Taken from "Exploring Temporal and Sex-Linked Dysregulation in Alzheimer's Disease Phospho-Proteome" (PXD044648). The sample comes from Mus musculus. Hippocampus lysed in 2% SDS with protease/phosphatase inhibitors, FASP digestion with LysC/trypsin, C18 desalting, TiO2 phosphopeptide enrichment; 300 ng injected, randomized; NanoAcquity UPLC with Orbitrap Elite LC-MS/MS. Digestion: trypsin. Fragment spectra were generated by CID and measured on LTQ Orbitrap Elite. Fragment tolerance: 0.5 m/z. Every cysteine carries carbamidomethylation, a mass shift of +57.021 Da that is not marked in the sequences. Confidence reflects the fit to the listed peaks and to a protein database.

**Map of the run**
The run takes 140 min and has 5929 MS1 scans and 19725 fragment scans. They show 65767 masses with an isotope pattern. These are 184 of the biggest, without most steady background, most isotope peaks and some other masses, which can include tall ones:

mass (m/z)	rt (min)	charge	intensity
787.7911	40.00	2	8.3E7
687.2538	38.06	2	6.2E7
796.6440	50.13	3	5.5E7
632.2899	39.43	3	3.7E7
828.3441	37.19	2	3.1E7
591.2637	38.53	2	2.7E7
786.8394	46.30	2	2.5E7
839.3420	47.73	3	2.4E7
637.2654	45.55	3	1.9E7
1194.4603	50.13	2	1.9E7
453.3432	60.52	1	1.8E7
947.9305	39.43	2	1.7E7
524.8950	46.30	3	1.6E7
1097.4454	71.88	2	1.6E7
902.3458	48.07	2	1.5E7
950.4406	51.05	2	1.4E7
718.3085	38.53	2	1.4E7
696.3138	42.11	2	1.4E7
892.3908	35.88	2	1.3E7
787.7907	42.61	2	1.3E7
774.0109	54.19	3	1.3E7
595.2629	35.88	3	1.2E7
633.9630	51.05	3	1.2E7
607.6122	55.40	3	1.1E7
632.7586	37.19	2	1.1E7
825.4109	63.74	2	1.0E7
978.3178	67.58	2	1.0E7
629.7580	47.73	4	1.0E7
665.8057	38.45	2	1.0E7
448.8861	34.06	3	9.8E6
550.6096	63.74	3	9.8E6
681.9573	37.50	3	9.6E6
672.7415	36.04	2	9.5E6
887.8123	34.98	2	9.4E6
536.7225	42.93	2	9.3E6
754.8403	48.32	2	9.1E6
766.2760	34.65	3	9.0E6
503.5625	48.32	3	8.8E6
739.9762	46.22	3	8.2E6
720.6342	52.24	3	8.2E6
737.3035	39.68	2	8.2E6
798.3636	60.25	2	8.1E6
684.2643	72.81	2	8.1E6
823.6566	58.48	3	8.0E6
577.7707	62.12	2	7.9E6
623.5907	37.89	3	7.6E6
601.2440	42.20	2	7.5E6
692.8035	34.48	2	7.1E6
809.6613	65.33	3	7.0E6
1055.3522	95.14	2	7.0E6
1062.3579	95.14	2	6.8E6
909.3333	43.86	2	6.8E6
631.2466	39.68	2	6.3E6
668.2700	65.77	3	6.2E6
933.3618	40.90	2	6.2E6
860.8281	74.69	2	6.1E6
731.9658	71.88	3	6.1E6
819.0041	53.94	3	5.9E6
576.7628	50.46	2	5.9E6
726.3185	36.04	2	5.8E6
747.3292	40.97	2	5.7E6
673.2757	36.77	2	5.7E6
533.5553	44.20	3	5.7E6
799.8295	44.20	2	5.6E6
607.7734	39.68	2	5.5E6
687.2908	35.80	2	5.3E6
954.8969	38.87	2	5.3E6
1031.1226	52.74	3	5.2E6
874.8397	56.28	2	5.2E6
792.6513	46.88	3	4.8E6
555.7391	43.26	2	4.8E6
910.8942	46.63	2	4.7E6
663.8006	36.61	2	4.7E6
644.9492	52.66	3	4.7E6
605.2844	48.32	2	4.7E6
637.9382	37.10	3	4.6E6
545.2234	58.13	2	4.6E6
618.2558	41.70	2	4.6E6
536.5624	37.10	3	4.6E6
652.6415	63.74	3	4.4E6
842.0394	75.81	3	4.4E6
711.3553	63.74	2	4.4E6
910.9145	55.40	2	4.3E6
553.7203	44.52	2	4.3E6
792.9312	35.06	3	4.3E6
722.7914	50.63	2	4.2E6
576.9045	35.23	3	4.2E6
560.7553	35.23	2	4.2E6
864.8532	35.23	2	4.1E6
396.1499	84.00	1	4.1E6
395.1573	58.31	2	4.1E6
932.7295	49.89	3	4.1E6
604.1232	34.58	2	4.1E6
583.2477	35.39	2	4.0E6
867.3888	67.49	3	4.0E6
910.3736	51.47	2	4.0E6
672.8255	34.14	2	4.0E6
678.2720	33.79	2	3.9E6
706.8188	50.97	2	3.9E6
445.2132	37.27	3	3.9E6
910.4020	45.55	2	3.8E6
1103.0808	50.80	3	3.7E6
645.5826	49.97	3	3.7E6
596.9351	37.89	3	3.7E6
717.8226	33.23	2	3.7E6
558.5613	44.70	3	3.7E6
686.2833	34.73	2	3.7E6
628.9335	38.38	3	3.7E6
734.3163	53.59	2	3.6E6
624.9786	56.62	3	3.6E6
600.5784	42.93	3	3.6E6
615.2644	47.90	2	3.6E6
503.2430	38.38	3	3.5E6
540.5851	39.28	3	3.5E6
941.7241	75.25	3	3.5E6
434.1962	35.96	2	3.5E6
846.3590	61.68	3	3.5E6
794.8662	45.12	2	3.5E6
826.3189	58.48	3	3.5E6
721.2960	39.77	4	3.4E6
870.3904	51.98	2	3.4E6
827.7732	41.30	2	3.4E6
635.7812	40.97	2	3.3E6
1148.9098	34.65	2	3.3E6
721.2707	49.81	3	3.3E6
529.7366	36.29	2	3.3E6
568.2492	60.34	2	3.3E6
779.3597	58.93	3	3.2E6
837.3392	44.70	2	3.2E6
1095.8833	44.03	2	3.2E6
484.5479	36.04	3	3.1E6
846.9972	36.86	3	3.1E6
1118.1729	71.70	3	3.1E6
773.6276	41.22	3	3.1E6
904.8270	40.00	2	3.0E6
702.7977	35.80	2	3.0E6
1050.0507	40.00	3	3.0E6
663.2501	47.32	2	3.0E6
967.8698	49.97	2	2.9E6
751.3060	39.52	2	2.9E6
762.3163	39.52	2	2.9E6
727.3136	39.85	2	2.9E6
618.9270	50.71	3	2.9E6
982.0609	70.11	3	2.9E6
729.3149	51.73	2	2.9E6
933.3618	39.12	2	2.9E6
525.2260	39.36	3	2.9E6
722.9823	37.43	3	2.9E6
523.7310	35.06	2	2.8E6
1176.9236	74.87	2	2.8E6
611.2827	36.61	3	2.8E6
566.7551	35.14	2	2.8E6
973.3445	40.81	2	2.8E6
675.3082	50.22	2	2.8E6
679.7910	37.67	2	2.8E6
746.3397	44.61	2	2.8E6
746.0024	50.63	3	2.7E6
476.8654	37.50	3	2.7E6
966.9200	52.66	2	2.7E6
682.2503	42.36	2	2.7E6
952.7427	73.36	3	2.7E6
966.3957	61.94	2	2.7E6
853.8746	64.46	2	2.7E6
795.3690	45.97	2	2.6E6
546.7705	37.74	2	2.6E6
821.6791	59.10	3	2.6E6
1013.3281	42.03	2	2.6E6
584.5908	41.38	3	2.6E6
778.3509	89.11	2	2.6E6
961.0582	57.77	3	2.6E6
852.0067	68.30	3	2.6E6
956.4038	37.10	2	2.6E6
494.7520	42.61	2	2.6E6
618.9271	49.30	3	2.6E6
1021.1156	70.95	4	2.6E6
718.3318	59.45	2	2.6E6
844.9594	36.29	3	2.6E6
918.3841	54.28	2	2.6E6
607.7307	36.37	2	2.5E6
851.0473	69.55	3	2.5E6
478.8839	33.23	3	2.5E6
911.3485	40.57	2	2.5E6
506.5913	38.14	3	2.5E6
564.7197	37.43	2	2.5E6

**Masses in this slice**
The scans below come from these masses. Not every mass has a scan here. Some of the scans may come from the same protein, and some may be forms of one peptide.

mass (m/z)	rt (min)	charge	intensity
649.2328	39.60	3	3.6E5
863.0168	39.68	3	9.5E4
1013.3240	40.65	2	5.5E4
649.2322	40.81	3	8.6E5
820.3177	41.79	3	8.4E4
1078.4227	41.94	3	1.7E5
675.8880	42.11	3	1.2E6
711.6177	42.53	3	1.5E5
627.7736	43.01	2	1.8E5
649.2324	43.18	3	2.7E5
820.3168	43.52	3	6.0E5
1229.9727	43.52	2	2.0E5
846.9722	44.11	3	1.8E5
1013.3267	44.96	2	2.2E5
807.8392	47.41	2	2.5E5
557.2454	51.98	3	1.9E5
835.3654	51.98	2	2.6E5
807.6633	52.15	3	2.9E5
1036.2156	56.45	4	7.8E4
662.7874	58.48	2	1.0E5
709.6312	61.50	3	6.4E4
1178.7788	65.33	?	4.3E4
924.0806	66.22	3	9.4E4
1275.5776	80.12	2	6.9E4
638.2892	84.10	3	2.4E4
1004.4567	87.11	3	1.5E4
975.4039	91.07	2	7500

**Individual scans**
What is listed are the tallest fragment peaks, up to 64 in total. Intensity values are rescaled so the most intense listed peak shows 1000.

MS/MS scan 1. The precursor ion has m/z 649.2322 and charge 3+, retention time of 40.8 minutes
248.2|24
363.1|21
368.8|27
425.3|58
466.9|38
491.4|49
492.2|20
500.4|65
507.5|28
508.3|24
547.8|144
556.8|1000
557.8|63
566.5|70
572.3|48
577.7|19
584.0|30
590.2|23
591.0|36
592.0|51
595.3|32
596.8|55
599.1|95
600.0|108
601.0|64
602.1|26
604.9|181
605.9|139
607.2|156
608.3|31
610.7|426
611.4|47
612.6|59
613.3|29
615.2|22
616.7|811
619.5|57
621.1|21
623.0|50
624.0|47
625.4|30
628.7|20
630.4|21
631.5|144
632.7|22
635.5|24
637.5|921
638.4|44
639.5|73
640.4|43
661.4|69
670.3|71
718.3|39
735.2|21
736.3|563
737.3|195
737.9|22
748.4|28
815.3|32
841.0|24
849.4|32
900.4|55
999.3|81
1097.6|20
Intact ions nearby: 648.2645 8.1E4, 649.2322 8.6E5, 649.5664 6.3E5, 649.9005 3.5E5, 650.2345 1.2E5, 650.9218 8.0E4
Peak labels:
ion	m/z
y2 +TK	248.2
y3 +D	363.1
y5 +DE	607.2
y6 +E	736.3
y7 +I	849.4
b5	600.0
b7 +TN	815.3
y5-NH3	590.2
b9-H3PO4	999.3
b10-H3PO4++	556.8
precursor-H3PO4+++	616.7
y5 isotope	608.3
y6 isotope	737.3
ID: ESS(+79.97)ESTNT(+79.97)TIEDEDTK
Est. probability: 20%
Alternatives: ES(+79.97)SESTNT(+79.97)TIEDEDTK [20%]; ESS(+79.97)ESTNTT(+79.97)IEDEDTK [10%]; ES(+79.97)SESTNTT(+79.97)IEDEDTK [10%]

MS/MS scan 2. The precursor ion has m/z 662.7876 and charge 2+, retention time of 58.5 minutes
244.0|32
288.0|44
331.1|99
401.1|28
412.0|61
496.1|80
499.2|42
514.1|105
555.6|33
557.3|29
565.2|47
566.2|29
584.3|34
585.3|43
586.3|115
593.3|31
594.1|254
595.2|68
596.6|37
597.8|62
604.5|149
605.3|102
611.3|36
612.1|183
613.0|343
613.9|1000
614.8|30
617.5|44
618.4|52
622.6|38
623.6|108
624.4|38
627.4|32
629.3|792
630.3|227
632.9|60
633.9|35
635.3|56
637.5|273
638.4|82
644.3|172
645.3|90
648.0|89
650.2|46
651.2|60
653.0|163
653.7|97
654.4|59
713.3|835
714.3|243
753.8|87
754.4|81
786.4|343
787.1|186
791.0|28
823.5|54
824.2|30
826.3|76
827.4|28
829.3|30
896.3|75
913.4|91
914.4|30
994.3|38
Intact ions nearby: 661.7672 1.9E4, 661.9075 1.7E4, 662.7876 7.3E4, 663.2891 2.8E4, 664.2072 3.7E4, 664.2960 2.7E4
Peak labels:
ion	m/z
y2 +PK	244.0
y3 +S	331.1
y7	713.3
y8 +L	826.3
y9 +S	913.4
b3 +S(+79.97)DE	412.0
b4 +S	499.2
b5 +L	612.1
b7 +PD	824.2
b9 +GL	994.3
b4-H3PO4	401.1
b5-H3PO4	514.1
b5-H2O	594.1
b6-H3PO4	611.3
precursor-H3PO4++	613.9
precursor-H2O++	653.7
b5-H2O isotope	595.2
y7 isotope	714.3
y8 isotope	827.4
y9 isotope	914.4
ID: S(+79.97)DESLPDGLSPK
Est. probability: 98%

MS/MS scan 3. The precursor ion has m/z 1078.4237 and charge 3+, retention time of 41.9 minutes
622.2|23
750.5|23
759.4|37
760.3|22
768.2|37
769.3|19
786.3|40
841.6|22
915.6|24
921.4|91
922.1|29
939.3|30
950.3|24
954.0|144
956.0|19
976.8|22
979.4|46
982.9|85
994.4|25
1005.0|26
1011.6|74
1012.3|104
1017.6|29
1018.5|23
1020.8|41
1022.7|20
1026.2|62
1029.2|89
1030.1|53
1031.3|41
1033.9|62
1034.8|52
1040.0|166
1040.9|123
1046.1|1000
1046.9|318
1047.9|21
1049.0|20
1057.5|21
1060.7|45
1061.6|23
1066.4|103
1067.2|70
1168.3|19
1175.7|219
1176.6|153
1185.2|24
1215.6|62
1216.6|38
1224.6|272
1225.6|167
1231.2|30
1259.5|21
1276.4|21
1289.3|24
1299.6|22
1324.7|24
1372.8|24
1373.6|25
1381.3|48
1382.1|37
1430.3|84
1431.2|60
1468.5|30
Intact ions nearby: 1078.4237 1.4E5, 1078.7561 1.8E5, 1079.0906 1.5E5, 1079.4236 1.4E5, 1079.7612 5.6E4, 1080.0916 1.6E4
Peak labels:
ion	m/z
y11	1259.5
y14++ +REH	841.6
y21++	1224.6
y23++ +AE	1324.7
y25++ +PN	1430.3
y25+++	954.0
b8	786.3
y24+++ or y25-H3PO4+++	921.4
y21-H3PO4++ or y20++	1175.7
precursor-H3PO4+++	1046.1
ID: AESSPNAEPS(+79.97)DEGNSREHSAGSCTNFQCK
Est. probability: 70%
Alternatives: AESSPNAEPSDEGNS(+79.97)REHSAGSCTNFQCK [15%]

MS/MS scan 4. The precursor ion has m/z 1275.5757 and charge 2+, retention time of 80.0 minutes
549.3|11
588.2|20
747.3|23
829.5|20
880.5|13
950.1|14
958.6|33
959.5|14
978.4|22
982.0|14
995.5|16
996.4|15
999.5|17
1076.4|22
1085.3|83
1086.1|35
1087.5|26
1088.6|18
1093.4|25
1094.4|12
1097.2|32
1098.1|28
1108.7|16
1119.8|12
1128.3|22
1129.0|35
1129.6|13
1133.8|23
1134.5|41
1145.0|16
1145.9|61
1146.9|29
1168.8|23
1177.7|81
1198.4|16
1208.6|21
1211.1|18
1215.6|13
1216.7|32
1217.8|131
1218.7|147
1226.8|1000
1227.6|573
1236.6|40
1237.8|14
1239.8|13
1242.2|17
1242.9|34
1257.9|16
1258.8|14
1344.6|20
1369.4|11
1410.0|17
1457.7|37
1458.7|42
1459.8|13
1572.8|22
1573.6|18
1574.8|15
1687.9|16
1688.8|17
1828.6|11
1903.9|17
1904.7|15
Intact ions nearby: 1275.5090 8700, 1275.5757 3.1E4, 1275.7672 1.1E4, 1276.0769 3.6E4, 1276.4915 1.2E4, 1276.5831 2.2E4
Peak labels:
ion	m/z
y5	588.2
y8 +EQL	958.6
y9 +E	1087.5
y10 +E	1216.7
y11 +Q	1344.6
y12 +L	1457.7
y13 +D	1572.8
y20++	1177.7
b9	978.4
b10 +D	1093.4
y19-H2O++	1085.3
b6-H3PO4	549.3
b9-H3PO4	880.5
b10-H3PO4	995.5
b10-NH3	1076.4
b12-H3PO4	1236.6
precursor-H3PO4++	1226.8
y8 isotope	959.5
y9 isotope	1088.6
b10 isotope	1094.4
b12-H3PO4 isotope	1237.8
y12 isotope	1458.7
y13 isotope	1573.6
ID: VPS(+79.97)PVSSEDDLQEEEQLEQAIK
Est. probability: 60%
Alternatives: VPSPVS(+79.97)SEDDLQEEEQLEQAIK [30%]; VPSPVSS(+79.97)EDDLQEEEQLEQAIK [5%]

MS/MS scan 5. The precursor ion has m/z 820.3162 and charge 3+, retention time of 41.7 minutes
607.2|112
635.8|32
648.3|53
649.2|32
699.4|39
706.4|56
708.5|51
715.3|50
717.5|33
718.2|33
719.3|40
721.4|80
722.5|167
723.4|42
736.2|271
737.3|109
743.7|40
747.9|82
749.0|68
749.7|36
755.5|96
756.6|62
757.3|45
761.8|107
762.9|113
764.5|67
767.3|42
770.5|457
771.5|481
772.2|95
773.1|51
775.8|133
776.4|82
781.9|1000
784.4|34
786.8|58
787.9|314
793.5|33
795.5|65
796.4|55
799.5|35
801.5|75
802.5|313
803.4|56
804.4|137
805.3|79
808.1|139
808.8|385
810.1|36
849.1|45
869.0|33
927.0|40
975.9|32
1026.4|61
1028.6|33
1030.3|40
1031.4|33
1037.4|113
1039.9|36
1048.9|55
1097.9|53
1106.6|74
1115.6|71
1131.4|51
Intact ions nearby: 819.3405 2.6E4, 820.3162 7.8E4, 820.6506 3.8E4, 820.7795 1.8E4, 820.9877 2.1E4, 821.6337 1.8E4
Peak labels:
ion	m/z
y5	607.2
y6 +E	736.2
y9 +TT(+79.97)I	1131.4
y13++	781.9
y17++	1037.4
b9	1026.4
y14-H3PO4++ or y20-H2O+++	776.4
precursor-H3PO4+++	787.9
y6 isotope	737.3
ID: NDGVKES(+79.97)SESTNTT(+79.97)IEDEDTK
Est. probability: 20%
Alternatives: NDGVKES(+79.97)SESTNT(+79.97)TIEDEDTK [15%]; NDGVKES(+79.97)SES(+79.97)TNTTIEDEDTK [10%]; NDGVKESSES(+79.97)TNTT(+79.97)IEDEDTK [10%]

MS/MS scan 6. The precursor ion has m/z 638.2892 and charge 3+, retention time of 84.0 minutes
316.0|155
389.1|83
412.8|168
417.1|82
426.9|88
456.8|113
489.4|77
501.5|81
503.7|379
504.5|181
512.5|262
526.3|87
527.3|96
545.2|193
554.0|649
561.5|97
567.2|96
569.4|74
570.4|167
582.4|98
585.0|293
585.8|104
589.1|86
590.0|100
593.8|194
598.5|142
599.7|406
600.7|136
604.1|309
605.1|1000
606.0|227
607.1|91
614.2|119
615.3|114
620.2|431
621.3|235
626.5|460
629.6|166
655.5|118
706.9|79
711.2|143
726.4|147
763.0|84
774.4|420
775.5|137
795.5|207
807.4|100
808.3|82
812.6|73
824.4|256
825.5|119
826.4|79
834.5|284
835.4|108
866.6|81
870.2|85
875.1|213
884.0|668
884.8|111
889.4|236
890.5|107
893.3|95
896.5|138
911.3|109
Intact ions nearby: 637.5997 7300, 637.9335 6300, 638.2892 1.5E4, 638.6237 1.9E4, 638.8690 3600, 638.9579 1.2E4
Peak labels:
ion	m/z
y4	489.4
y5 +D	604.1
y7 +GL	774.4
y8 +D	889.4
y10++ +SL	545.2
b6	711.2
b7 +L	824.4
b8 +S	911.3
b10++ +LD	570.4
b12++ +GL	655.5
b15++ +DNE	834.5
b16++ +V	884.0
b7-H3PO4	726.4
b9-H2O++	503.7
y7 isotope	775.5
b7 isotope	825.5
y8 isotope	890.5
ID: NS(+79.97)DSNLLSLDGLDNEVK
Est. probability: 50%
Alternatives: NSDS(+79.97)NLLSLDGLDNEVK [45%]

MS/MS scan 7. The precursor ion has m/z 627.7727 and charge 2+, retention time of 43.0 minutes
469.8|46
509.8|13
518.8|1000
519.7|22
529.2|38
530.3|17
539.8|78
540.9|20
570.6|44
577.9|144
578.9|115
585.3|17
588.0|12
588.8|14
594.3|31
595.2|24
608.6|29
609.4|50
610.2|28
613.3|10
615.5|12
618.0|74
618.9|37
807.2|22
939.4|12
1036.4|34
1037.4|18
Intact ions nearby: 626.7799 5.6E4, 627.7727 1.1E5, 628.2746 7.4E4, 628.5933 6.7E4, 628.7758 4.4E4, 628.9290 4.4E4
Peak labels:
ion	m/z
y10	1036.4
y10++	518.8
b6	613.3
y10-H3PO4++	469.8
y10 isotope	1037.4
ID: FAPPAESGS(+79.97)PSK
Est. probability: 60%
Alternatives: FAPPAES(+79.97)GSPSK [20%]; FAPPAESGSPS(+79.97)K [15%]

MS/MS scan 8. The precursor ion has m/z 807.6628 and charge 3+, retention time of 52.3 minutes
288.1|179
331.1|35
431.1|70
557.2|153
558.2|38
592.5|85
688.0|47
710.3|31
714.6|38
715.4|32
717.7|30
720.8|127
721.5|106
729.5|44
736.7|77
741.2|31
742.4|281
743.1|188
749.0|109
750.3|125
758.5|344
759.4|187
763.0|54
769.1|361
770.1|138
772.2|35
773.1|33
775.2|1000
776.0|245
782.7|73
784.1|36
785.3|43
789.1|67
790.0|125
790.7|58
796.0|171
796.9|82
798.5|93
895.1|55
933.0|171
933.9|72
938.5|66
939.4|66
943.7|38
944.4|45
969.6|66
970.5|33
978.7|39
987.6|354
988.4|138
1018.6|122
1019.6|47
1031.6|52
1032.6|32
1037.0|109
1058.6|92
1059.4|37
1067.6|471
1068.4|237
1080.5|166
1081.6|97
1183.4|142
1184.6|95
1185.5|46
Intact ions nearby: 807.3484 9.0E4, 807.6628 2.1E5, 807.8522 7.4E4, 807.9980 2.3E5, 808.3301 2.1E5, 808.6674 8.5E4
Peak labels:
ion	m/z
y2 +LR	288.1
y5 +GPD	557.2
y12++	717.7
y17++	987.6
y18++ +V	1037.0
y19++ +S	1080.5
y19+++	720.8
y20+++ +N	758.5
b7	785.3
b16++	933.0
b19++ +GPD	1067.6
y16-H3PO4++	895.1
y17-H3PO4++	938.5
y19-H3PO4++	1031.6
b3-H2O	331.1
b4-NH3	431.1
b13-H3PO4++	714.6
b19-H3PO4++	1018.6
precursor-H3PO4+++	775.2
y5 isotope	558.2
ID: FNSVSSYSDS(+79.97)RKSS(+79.97)GDGPDLR
Est. probability: 50%
Alternatives: FNSVSSYSDSRKS(+79.97)S(+79.97)GDGPDLR [25%]; FNSVSSYSDS(+79.97)RKS(+79.97)SGDGPDLR [15%]; FNSVSSYS(+79.97)DSRKSS(+79.97)GDGPDLR [5%]

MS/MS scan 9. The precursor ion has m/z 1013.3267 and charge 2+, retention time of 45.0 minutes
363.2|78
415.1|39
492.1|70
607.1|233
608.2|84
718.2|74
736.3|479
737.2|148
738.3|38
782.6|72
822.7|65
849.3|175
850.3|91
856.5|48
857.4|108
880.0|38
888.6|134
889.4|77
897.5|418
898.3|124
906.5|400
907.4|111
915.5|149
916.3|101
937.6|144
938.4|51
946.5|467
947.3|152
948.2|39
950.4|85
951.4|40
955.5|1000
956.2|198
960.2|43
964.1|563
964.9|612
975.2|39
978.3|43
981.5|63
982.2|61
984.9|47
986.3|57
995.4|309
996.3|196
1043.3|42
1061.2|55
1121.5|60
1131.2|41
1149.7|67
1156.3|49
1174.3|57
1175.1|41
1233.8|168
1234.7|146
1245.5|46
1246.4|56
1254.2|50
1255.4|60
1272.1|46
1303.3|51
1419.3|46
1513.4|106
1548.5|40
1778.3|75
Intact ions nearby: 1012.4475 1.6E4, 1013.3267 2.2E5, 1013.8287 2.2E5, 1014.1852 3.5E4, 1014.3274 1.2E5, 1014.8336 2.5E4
Peak labels:
ion	m/z
y3 +DTK	363.2
y4 +E	492.1
y5 +D	607.1
y6 +E	736.3
y7 +I	849.3
y9 +TT(+79.97)	1131.2
y10 +N	1245.5
y12 +S(+79.97)T	1513.4
b11	1419.3
b14 +DED	1778.3
y6-H2O	718.2
b4-H3PO4	415.1
b8-H2O	978.3
precursor-H3PO4++	964.1
y5 isotope	608.2
y6 isotope	737.2
y7 isotope	850.3
ID: ESS(+79.97)ES(+79.97)TNTT(+79.97)IEDEDTK
Est. probability: 20%
Alternatives: ESS(+79.97)ES(+79.97)TNT(+79.97)TIEDEDTK [20%]; ES(+79.97)SES(+79.97)TNTT(+79.97)IEDEDTK [15%]; ES(+79.97)SES(+79.97)TNT(+79.97)TIEDEDTK [15%]

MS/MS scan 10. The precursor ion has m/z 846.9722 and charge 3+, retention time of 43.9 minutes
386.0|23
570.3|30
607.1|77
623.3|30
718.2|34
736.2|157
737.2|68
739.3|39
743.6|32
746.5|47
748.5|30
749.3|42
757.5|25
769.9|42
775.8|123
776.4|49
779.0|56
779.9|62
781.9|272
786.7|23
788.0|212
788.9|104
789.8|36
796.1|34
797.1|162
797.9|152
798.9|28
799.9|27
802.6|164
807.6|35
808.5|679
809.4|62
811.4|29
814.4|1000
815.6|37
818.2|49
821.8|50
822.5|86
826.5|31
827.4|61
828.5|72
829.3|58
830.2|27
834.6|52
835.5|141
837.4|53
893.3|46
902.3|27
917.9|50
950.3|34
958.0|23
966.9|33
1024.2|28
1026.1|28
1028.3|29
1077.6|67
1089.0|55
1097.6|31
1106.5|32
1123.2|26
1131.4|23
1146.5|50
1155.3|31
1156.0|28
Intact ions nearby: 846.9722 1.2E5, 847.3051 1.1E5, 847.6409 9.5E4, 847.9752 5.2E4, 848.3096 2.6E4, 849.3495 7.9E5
Peak labels:
ion	m/z
y5	607.1
y6 +E	736.2
y9 +T(+79.97)TI	1131.4
y10++ +N	623.3
y13++ +ES(+79.97)T	821.8
b13-H3PO4++	746.5
b14-H3PO4++	797.1
b16-H3PO4++	917.9
b19-H3PO4++	1097.6
precursor-H3PO4+++	814.4
y6 isotope	737.2
ID: NDGVKES(+79.97)SES(+79.97)TNT(+79.97)TIEDEDTK
Est. probability: 35%
Alternatives: NDGVKESS(+79.97)ES(+79.97)TNT(+79.97)TIEDEDTK [15%]; NDGVKES(+79.97)SEST(+79.97)NT(+79.97)TIEDEDTK [10%]; NDGVKESS(+79.97)EST(+79.97)NT(+79.97)TIEDEDTK [5%]

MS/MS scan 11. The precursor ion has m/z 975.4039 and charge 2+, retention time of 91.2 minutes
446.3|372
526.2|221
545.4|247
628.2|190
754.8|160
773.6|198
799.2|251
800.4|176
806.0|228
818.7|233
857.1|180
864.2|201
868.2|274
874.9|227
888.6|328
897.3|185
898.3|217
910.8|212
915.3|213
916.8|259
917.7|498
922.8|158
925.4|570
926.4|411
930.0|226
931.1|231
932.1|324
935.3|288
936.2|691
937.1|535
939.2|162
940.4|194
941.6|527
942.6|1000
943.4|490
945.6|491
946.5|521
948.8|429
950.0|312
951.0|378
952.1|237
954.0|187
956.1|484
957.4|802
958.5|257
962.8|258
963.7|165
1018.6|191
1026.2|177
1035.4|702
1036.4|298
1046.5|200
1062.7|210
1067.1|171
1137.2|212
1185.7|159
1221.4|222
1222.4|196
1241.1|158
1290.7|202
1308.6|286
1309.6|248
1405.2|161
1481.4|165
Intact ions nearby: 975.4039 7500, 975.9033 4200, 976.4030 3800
Peak labels:
ion	m/z
y4	446.3
y5 +V	545.4
y7 +DL	773.6
y8 +D	888.6
y9 +F	1035.4
y12 +SGE	1308.6
y16++	910.8
b8	915.3
b8-H2O	897.3
y9 isotope	1036.4
y12 isotope	1309.6
ID: ESS(+79.97)EESGEFDDLVSALR
Est. probability: 50%
Alternatives: ES(+79.97)SEESGEFDDLVSALR [40%]; ESSEES(+79.97)GEFDDLVSALR [10%]

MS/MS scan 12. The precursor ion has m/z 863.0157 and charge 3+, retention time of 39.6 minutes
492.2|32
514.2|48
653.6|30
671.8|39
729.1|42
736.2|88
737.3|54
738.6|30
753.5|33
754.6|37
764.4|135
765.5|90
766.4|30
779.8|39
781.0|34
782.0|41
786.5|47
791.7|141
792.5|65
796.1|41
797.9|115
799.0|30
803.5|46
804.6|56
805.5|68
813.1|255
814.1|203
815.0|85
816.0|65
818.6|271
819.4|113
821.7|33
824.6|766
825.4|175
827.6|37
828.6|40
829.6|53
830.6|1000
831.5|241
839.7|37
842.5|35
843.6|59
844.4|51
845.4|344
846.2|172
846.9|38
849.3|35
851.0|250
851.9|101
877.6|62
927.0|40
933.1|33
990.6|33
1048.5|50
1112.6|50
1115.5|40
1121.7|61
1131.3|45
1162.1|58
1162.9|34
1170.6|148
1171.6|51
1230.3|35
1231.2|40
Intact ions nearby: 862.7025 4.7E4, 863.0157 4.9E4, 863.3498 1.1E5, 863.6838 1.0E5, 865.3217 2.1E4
Peak labels:
ion	m/z
y4	492.2
y6 +ED	736.2
y7 +I	849.3
y9 +T(+79.97)T	1131.3
y19++	1115.5
b5	514.2
b12++	671.8
b14++ +NT(+79.97)	819.4
b18++	1048.5
b20++ +ED	1170.6
b16-H3PO4++	877.6
b20-H3PO4++	1121.7
precursor-H3PO4+++	830.6
y6 isotope	737.3
ID: KNDGVKESSES(+79.97)TNT(+79.97)TIEDEDTK
Est. probability: 20%
Alternatives: KNDGVKESS(+79.97)ESTNT(+79.97)TIEDEDTK [15%]; KNDGVKES(+79.97)SESTNT(+79.97)TIEDEDTK [15%]; KNDGVKESSES(+79.97)TNTT(+79.97)IEDEDTK [10%]

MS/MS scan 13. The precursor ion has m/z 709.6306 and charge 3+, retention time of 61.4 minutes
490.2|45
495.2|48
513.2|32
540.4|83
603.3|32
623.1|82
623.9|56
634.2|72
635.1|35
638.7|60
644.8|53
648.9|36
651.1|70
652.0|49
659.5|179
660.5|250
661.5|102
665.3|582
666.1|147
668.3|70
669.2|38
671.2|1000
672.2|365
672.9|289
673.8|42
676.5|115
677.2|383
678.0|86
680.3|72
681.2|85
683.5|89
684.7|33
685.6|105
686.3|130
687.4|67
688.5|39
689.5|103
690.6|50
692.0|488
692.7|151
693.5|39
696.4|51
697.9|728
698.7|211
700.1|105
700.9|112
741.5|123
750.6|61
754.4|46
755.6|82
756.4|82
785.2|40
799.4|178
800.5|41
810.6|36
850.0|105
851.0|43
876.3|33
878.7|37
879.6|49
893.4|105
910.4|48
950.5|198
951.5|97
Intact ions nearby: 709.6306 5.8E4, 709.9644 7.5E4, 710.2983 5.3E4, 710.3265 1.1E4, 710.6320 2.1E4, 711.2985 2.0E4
Peak labels:
ion	m/z
y4	490.2
y5 +L	603.3
y9++	540.4
y13++	799.4
y14++ +T	850.0
y15++ +S	893.4
b7-H3PO4	686.3
y16++ or b9-H3PO4	950.5
precursor-H3PO4+++	677.2
b7-H3PO4 isotope	687.4
ID: QVNSTSS(+79.97)PS(+79.97)PEHLLAEDR
Est. probability: 70%
Alternatives: QVNSTS(+79.97)SPS(+79.97)PEHLLAEDR [25%]

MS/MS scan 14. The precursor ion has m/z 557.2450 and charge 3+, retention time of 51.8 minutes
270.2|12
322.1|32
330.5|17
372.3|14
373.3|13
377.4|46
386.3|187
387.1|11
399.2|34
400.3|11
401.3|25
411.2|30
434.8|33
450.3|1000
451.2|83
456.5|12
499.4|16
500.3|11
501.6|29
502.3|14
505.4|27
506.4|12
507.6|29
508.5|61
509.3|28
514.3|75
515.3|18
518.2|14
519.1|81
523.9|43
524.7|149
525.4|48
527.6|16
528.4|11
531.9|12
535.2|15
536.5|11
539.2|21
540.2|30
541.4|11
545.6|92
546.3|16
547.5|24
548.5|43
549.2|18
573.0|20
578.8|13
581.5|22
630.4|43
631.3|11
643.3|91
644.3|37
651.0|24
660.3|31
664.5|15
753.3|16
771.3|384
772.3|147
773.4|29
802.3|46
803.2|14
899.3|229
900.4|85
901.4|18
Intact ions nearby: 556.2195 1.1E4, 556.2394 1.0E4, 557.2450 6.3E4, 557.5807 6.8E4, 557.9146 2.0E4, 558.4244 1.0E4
Peak labels:
ion	m/z
y3 +S(+79.97)PK	411.2
y6 +PT(+79.97)L	802.3
y7 +P	899.3
y7++	450.3
b3 +RLE	399.2
b5 +DE	643.3
b5++	322.1
b6 +Q	771.3
b6++	386.3
b7++ +P	434.8
b10++ +PT(+79.97)L	630.4
y7-H3PO4++	401.3
b10-H3PO4++	581.5
b3 isotope	400.3
b5 isotope	644.3
b6 isotope	772.3
y6 isotope	803.2
y7 isotope	900.4
ID: RLEDEQPPT(+79.97)LS(+79.97)PK
Est. probability: 99%

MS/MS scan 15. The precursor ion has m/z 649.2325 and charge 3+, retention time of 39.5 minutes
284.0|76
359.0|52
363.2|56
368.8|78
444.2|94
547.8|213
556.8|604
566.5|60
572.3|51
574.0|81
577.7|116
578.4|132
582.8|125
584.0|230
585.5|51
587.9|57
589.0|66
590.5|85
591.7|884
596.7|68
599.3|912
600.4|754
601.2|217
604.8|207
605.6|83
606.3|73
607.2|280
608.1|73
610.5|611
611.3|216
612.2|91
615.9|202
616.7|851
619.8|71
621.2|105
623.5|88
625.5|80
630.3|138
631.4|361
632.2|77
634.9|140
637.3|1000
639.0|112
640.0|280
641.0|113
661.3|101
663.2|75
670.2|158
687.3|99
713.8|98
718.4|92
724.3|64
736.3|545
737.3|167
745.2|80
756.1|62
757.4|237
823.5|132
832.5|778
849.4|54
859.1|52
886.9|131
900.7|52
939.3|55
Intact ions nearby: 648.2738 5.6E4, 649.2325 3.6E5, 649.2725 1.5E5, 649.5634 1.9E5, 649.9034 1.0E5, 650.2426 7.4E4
Peak labels:
ion	m/z
y3 +DTK	363.2
y5 +DE	607.2
y6 +E	736.3
y6++	368.8
y7 +I	849.4
y9++ +T(+79.97)T	566.5
y10++ +N	623.5
y12++ +S(+79.97)T	757.4
b11++	670.2
b10-H3PO4++	556.8
b10-H2O++	596.7
b11-H3PO4++	621.2
b11-H2O++	661.3
precursor-H3PO4+++	616.7
y5 isotope	608.1
y6 isotope	737.3
ID: ESSES(+79.97)TNT(+79.97)TIEDEDTK
Est. probability: 15%
Alternatives: ESSEST(+79.97)NT(+79.97)TIEDEDTK [10%]; ESSES(+79.97)TNTT(+79.97)IEDEDTK [10%]; ESS(+79.97)ES(+79.97)TNTTIEDEDTK [10%]

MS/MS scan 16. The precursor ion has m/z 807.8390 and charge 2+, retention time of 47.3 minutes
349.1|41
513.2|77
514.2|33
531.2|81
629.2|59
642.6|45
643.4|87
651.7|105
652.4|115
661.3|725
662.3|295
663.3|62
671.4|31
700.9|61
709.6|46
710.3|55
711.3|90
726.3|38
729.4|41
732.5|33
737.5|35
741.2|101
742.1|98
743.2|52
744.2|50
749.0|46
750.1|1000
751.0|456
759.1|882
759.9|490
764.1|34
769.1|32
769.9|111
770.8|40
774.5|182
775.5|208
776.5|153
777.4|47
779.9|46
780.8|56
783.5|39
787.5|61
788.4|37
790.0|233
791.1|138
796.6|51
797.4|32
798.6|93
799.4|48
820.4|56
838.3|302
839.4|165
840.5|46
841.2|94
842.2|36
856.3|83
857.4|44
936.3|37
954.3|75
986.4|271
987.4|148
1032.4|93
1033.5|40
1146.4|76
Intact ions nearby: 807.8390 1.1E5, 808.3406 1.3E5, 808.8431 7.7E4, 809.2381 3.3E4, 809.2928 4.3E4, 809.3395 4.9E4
Peak labels:
ion	m/z
y3 +SDK	349.1
y6 +PSQ	661.3
y7 +L	774.5
y9 +PD	986.4
y10 +C	1146.4
b5	629.2
b6 +P	726.3
b7 +D	841.2
b8 +L	954.3
y6-H2O	643.4
y12-H3PO4++	651.7
b5-H3PO4	531.2
b8-H3PO4	856.3
b8-H2O	936.3
precursor-H3PO4++	759.1
precursor-H2O++	798.6
y6 isotope	662.3
b7 isotope	842.2
b8-H3PO4 isotope	857.4
y9 isotope	987.4
ID: LTSS(+79.97)CPDLPSQSDK
Est. probability: 50%
Alternatives: LTS(+79.97)SCPDLPSQSDK [45%]

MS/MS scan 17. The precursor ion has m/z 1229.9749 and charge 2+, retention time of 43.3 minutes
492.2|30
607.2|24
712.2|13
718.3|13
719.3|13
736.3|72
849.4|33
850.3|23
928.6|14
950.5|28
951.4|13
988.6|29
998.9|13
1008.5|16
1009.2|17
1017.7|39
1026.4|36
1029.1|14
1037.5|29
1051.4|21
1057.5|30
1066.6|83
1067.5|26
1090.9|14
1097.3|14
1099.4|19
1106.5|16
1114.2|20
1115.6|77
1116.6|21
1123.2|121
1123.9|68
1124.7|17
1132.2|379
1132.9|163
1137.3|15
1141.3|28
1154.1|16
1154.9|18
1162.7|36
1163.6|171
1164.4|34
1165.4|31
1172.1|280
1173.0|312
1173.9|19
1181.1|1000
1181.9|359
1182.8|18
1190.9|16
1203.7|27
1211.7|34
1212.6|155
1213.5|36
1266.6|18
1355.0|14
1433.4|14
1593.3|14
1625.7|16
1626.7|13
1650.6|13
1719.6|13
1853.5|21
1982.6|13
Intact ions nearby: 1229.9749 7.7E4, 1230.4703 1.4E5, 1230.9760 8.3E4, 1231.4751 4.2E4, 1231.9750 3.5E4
Peak labels:
ion	m/z
y4	492.2
y5 +D	607.2
y6 +E	736.3
y7 +I	849.4
y8 +T	950.5
y9 +T	1051.4
y17++	1037.5
y19++ +GV	1115.6
y20++ +D	1173.0
b9	1026.4
y17-H3PO4++	988.6
y19-H3PO4++	1066.6
y20-H3PO4++	1123.9
b7-H3PO4	712.2
b15-H3PO4	1625.7
b19-H3PO4++	1057.5
precursor-H3PO4++	1181.1
y7 isotope	850.3
y8 isotope	951.4
b15-H3PO4 isotope	1626.7
ID: NDGVKES(+79.97)SES(+79.97)TNTTIEDEDTK
Est. probability: 65%
Alternatives: NDGVKESS(+79.97)ES(+79.97)TNTTIEDEDTK [15%]; NDGVKES(+79.97)SEST(+79.97)NTTIEDEDTK [10%]

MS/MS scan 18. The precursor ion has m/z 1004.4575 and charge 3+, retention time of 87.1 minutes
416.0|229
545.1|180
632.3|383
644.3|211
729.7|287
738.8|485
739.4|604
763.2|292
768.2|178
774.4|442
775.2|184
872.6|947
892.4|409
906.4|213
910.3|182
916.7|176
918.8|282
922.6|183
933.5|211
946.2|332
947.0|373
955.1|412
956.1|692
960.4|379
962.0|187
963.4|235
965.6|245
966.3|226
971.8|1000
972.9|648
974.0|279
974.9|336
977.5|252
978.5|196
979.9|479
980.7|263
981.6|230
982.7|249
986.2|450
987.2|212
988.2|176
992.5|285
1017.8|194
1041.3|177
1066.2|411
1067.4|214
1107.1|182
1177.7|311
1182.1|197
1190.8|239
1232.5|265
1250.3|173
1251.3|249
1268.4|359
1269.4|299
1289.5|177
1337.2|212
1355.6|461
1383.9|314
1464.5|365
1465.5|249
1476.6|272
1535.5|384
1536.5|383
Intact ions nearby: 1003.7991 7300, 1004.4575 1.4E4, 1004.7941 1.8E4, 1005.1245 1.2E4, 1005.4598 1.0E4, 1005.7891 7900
Peak labels:
ion	m/z
y6	632.3
y7 +M	763.2
y8 +E	892.4
y14	1476.6
y14++	738.8
y15++ +A	774.4
y17++ +PV	872.6
y23++	1177.7
b13	1268.4
b15 +PV	1464.5
b16 +A	1535.5
b19++ +PEA	916.7
b24++	1190.8
b27++ +SEL	1355.6
b28++ +G	1383.9
y12-H2O	1232.5
b26-H2O++	1289.5
b6 or y5	545.1
b16++ or b17-H3PO4++	768.2
b13-H2O or y12	1250.3
precursor-H3PO4+++	971.8
b13 isotope	1269.4
b15 isotope	1465.5
b16 isotope	1536.5
ID: AEAESGLGS(+79.97)PTSTPVAPEALSSEMSELGAR
Est. probability: 80%

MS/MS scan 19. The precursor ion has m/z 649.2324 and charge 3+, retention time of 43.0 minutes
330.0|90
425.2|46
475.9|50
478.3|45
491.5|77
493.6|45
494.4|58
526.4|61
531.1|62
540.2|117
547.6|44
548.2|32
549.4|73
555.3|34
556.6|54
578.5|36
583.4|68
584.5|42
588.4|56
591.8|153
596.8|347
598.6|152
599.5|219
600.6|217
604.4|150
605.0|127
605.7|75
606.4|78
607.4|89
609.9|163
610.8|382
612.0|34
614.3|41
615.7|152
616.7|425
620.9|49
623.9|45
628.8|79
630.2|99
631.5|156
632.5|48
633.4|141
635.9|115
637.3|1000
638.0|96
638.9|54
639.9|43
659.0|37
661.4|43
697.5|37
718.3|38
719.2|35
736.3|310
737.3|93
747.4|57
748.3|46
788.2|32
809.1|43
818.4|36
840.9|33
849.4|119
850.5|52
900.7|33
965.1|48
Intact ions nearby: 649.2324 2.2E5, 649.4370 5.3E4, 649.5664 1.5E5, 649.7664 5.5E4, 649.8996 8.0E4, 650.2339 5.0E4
Peak labels:
ion	m/z
y5	607.4
y6 +E	736.3
y7 +I	849.4
y8++ +T	475.9
y9++ +T	526.4
y10++ +N	583.4
b9-H2O++	540.2
b10-H2O++	596.8
precursor-H3PO4+++	616.7
y6 isotope	737.3
y7 isotope	850.5
ID: ES(+79.97)S(+79.97)ESTNTTIEDEDTK
Est. probability: 25%
Alternatives: ESS(+79.97)ES(+79.97)TNTTIEDEDTK [20%]; ES(+79.97)SES(+79.97)TNTTIEDEDTK [20%]; ESS(+79.97)EST(+79.97)NTTIEDEDTK [5%]

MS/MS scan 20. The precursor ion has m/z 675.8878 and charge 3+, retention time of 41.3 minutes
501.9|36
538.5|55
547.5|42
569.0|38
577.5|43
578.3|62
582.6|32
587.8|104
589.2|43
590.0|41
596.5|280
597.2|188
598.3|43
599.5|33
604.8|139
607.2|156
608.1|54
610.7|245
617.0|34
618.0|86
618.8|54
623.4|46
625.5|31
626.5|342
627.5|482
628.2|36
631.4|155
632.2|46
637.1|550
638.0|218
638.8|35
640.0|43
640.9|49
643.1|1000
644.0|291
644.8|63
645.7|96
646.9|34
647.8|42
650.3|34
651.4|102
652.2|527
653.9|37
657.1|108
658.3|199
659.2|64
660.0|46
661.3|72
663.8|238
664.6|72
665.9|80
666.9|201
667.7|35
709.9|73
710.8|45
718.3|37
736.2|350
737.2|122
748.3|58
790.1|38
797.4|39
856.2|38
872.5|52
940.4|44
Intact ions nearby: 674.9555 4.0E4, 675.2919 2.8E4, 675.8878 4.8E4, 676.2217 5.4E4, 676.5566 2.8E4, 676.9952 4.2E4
Peak labels:
ion	m/z
y5	607.2
y6 +E	736.2
b10++	645.7
precursor-H3PO4+++	643.1
y5 isotope	608.1
y6 isotope	737.2
ID: ESSES(+79.97)T(+79.97)NT(+79.97)TIEDEDTK
Est. probability: 15%
Alternatives: ESS(+79.97)ES(+79.97)TNT(+79.97)TIEDEDTK [15%]; ESS(+79.97)EST(+79.97)NT(+79.97)TIEDEDTK [10%]; ES(+79.97)SES(+79.97)TNT(+79.97)TIEDEDTK [5%]

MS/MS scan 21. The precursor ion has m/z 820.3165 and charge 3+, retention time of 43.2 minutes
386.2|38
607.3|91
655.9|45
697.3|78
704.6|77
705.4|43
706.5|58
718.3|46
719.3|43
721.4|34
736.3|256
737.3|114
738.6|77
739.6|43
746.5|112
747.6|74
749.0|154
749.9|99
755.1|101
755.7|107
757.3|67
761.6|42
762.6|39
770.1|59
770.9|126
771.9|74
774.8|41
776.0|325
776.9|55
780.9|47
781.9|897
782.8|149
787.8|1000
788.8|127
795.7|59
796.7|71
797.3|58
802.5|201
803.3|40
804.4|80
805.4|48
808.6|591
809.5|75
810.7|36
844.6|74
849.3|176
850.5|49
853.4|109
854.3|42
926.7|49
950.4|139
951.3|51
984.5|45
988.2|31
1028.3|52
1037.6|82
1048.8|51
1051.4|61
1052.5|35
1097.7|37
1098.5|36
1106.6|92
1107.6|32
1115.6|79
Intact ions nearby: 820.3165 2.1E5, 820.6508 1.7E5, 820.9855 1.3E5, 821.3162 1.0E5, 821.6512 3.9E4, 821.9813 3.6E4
Peak labels:
ion	m/z
y5	607.3
y6 +E	736.3
y7 +I	849.3
y8 +T	950.4
y9 +T	1051.4
y13++	781.9
y17++	1037.6
y19++ +GV	1115.6
b4	386.2
b13++	755.7
b17++	984.5
b12-H3PO4++	655.9
b13-H3PO4++	706.5
b13-H2O++	746.5
b15-H2O++	853.4
b19++ or y19-H2O++	1106.6
precursor-H3PO4+++	787.8
y6 isotope	737.3
y8 isotope	951.3
y9 isotope	1052.5
ID: NDGVKES(+79.97)SES(+79.97)TNTTIEDEDTK
Est. probability: 30%
Alternatives: NDGVKESS(+79.97)ES(+79.97)TNTTIEDEDTK [20%]; NDGVKESSES(+79.97)T(+79.97)NTTIEDEDTK [15%]; NDGVKES(+79.97)S(+79.97)ESTNTTIEDEDTK [10%]

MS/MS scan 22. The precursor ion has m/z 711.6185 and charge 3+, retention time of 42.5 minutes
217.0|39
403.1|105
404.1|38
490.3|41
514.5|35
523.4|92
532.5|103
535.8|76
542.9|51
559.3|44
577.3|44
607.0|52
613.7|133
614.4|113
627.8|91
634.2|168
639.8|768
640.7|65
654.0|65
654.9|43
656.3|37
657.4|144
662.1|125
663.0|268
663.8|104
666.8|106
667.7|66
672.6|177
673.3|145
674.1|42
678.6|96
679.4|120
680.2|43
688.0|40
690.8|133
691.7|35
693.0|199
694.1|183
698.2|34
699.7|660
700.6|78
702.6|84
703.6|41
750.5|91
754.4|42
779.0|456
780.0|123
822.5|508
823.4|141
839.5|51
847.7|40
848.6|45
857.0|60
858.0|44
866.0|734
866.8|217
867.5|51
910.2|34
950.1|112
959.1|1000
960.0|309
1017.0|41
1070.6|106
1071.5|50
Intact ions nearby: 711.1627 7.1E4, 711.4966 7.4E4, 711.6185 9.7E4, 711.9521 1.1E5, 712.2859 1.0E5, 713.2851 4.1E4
Peak labels:
ion	m/z
y10	1070.6
y10++	535.8
y11++ +R	613.7
y12++ +S	657.4
y13++ +A	693.0
y14++ +D	750.5
y15++ +G	779.0
y16++ +S	822.5
y17++ +S	866.0
y18++ +W	959.1
y18+++	639.8
b2 +TD	217.0
b3 +W	403.1
b4 +S	490.3
b5 +S	577.3
b6 +G	634.2
b10++	532.5
y18-H3PO4++	910.2
y18-H2O++	950.1
b10-H2O++	523.4
precursor-H3PO4+++	679.4
b3 isotope	404.1
y10 isotope	1071.5
ID: TDWSSGDASRPSSDSADS(+79.97)PK
Est. probability: 65%
Alternatives: TDWSSGDASRPSSDS(+79.97)ADSPK [20%]; TDWSSGDASRPSS(+79.97)DSADSPK [5%]

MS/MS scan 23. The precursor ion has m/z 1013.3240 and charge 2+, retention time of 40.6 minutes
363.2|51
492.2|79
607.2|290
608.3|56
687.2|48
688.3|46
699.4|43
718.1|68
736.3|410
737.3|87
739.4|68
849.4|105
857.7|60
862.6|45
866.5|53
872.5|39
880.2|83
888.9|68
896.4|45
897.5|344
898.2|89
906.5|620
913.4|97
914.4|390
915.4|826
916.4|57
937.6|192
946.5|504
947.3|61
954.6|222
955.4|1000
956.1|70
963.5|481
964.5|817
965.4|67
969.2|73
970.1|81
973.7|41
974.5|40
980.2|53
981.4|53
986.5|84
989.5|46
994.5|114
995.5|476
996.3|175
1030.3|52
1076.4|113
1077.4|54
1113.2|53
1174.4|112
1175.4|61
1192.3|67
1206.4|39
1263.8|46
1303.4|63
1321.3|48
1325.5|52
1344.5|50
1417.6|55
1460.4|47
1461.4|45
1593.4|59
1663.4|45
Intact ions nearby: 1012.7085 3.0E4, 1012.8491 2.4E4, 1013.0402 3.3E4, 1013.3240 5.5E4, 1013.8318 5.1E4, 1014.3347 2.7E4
Peak labels:
ion	m/z
y3 +DTK	363.2
y4 +E	492.2
y5 +D	607.2
y6 +E	736.3
y7 +I	849.4
y8 +T(+79.97)	1030.3
b8	996.3
b13	1663.4
b8-H3PO4	898.2
b10-H3PO4	1192.3
b11-H3PO4	1321.3
precursor-H3PO4++	964.5
y5 isotope	608.3
y6 isotope	737.3
ID: ES(+79.97)SES(+79.97)TNTT(+79.97)IEDEDTK
Est. probability: 20%
Alternatives: ESS(+79.97)ES(+79.97)TNTT(+79.97)IEDEDTK [15%]; ES(+79.97)S(+79.97)ESTNTT(+79.97)IEDEDTK [15%]; ESS(+79.97)EST(+79.97)NTT(+79.97)IEDEDTK [10%]

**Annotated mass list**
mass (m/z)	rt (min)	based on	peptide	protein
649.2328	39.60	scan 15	ESSES(+79.97)TNT(+79.97)TIEDEDTK (only a guess)	Camk2a, if the peptide is right
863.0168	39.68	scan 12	KNDGVKESSES(+79.97)TNT(+79.97)TIEDEDTK (only a guess)	Camk2a, if the peptide is right
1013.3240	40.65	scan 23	ES(+79.97)SES(+79.97)TNTT(+79.97)IEDEDTK (only a guess)	Camk2a, if the peptide is right
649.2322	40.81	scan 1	ESS(+79.97)ESTNT(+79.97)TIEDEDTK (only a guess)	Camk2a, if the peptide is right
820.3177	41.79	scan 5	NDGVKES(+79.97)SESTNTT(+79.97)IEDEDTK (only a guess)	Camk2a, if the peptide is right
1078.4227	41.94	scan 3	AESSPNAEPS(+79.97)DEGNSREHSAGSCTNFQCK (site uncertain)	Sparcl1
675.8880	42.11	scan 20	ESSES(+79.97)T(+79.97)NT(+79.97)TIEDEDTK (only a guess)	Camk2a, if the peptide is right
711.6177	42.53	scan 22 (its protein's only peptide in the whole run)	TDWSSGDASRPSSDSADS(+79.97)PK (site uncertain)	Arhgef12 (rests on one peptide)
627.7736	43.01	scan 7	FAPPAESGS(+79.97)PSK (site uncertain)	Raph1
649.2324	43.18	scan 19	ES(+79.97)S(+79.97)ESTNTTIEDEDTK (only a guess)	Camk2a, if the peptide is right
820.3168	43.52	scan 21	NDGVKES(+79.97)SES(+79.97)TNTTIEDEDTK (only a guess)	Camk2a, if the peptide is right
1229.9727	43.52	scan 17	NDGVKES(+79.97)SES(+79.97)TNTTIEDEDTK (site uncertain)	Camk2a
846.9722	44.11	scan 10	NDGVKES(+79.97)SES(+79.97)TNT(+79.97)TIEDEDTK (only a guess)	Camk2a, if the peptide is right
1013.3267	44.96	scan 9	ESS(+79.97)ES(+79.97)TNTT(+79.97)IEDEDTK (only a guess)	Camk2a, if the peptide is right
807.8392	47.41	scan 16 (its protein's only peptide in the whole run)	LTSS(+79.97)CPDLPSQSDK (site uncertain)	Stx17 (rests on one peptide)
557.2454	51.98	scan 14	RLEDEQPPT(+79.97)LS(+79.97)PK	Kcnma1
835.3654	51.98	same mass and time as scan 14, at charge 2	RLEDEQPPT(+79.97)LS(+79.97)PK	Kcnma1
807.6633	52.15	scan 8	FNSVSSYSDS(+79.97)RKSS(+79.97)GDGPDLR (site uncertain)	Nos1
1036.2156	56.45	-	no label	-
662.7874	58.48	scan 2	S(+79.97)DESLPDGLSPK	Rnf214
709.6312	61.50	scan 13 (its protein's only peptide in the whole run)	QVNSTSS(+79.97)PS(+79.97)PEHLLAEDR (site uncertain)	Uprt (rests on one peptide)
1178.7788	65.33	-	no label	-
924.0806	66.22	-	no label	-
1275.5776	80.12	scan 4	VPS(+79.97)PVSSEDDLQEEEQLEQAIK (site uncertain)	Scg2
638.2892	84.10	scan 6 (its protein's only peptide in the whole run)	NS(+79.97)DSNLLSLDGLDNEVK (site uncertain)	Trappc8 (rests on one peptide)
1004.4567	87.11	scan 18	AEAESGLGS(+79.97)PTSTPVAPEALSSEMSELGAR (uncertain)	Camsap3, if the peptide is right
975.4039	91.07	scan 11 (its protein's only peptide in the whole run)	ESS(+79.97)EESGEFDDLVSALR (site uncertain)	Daam1 (rests on one peptide)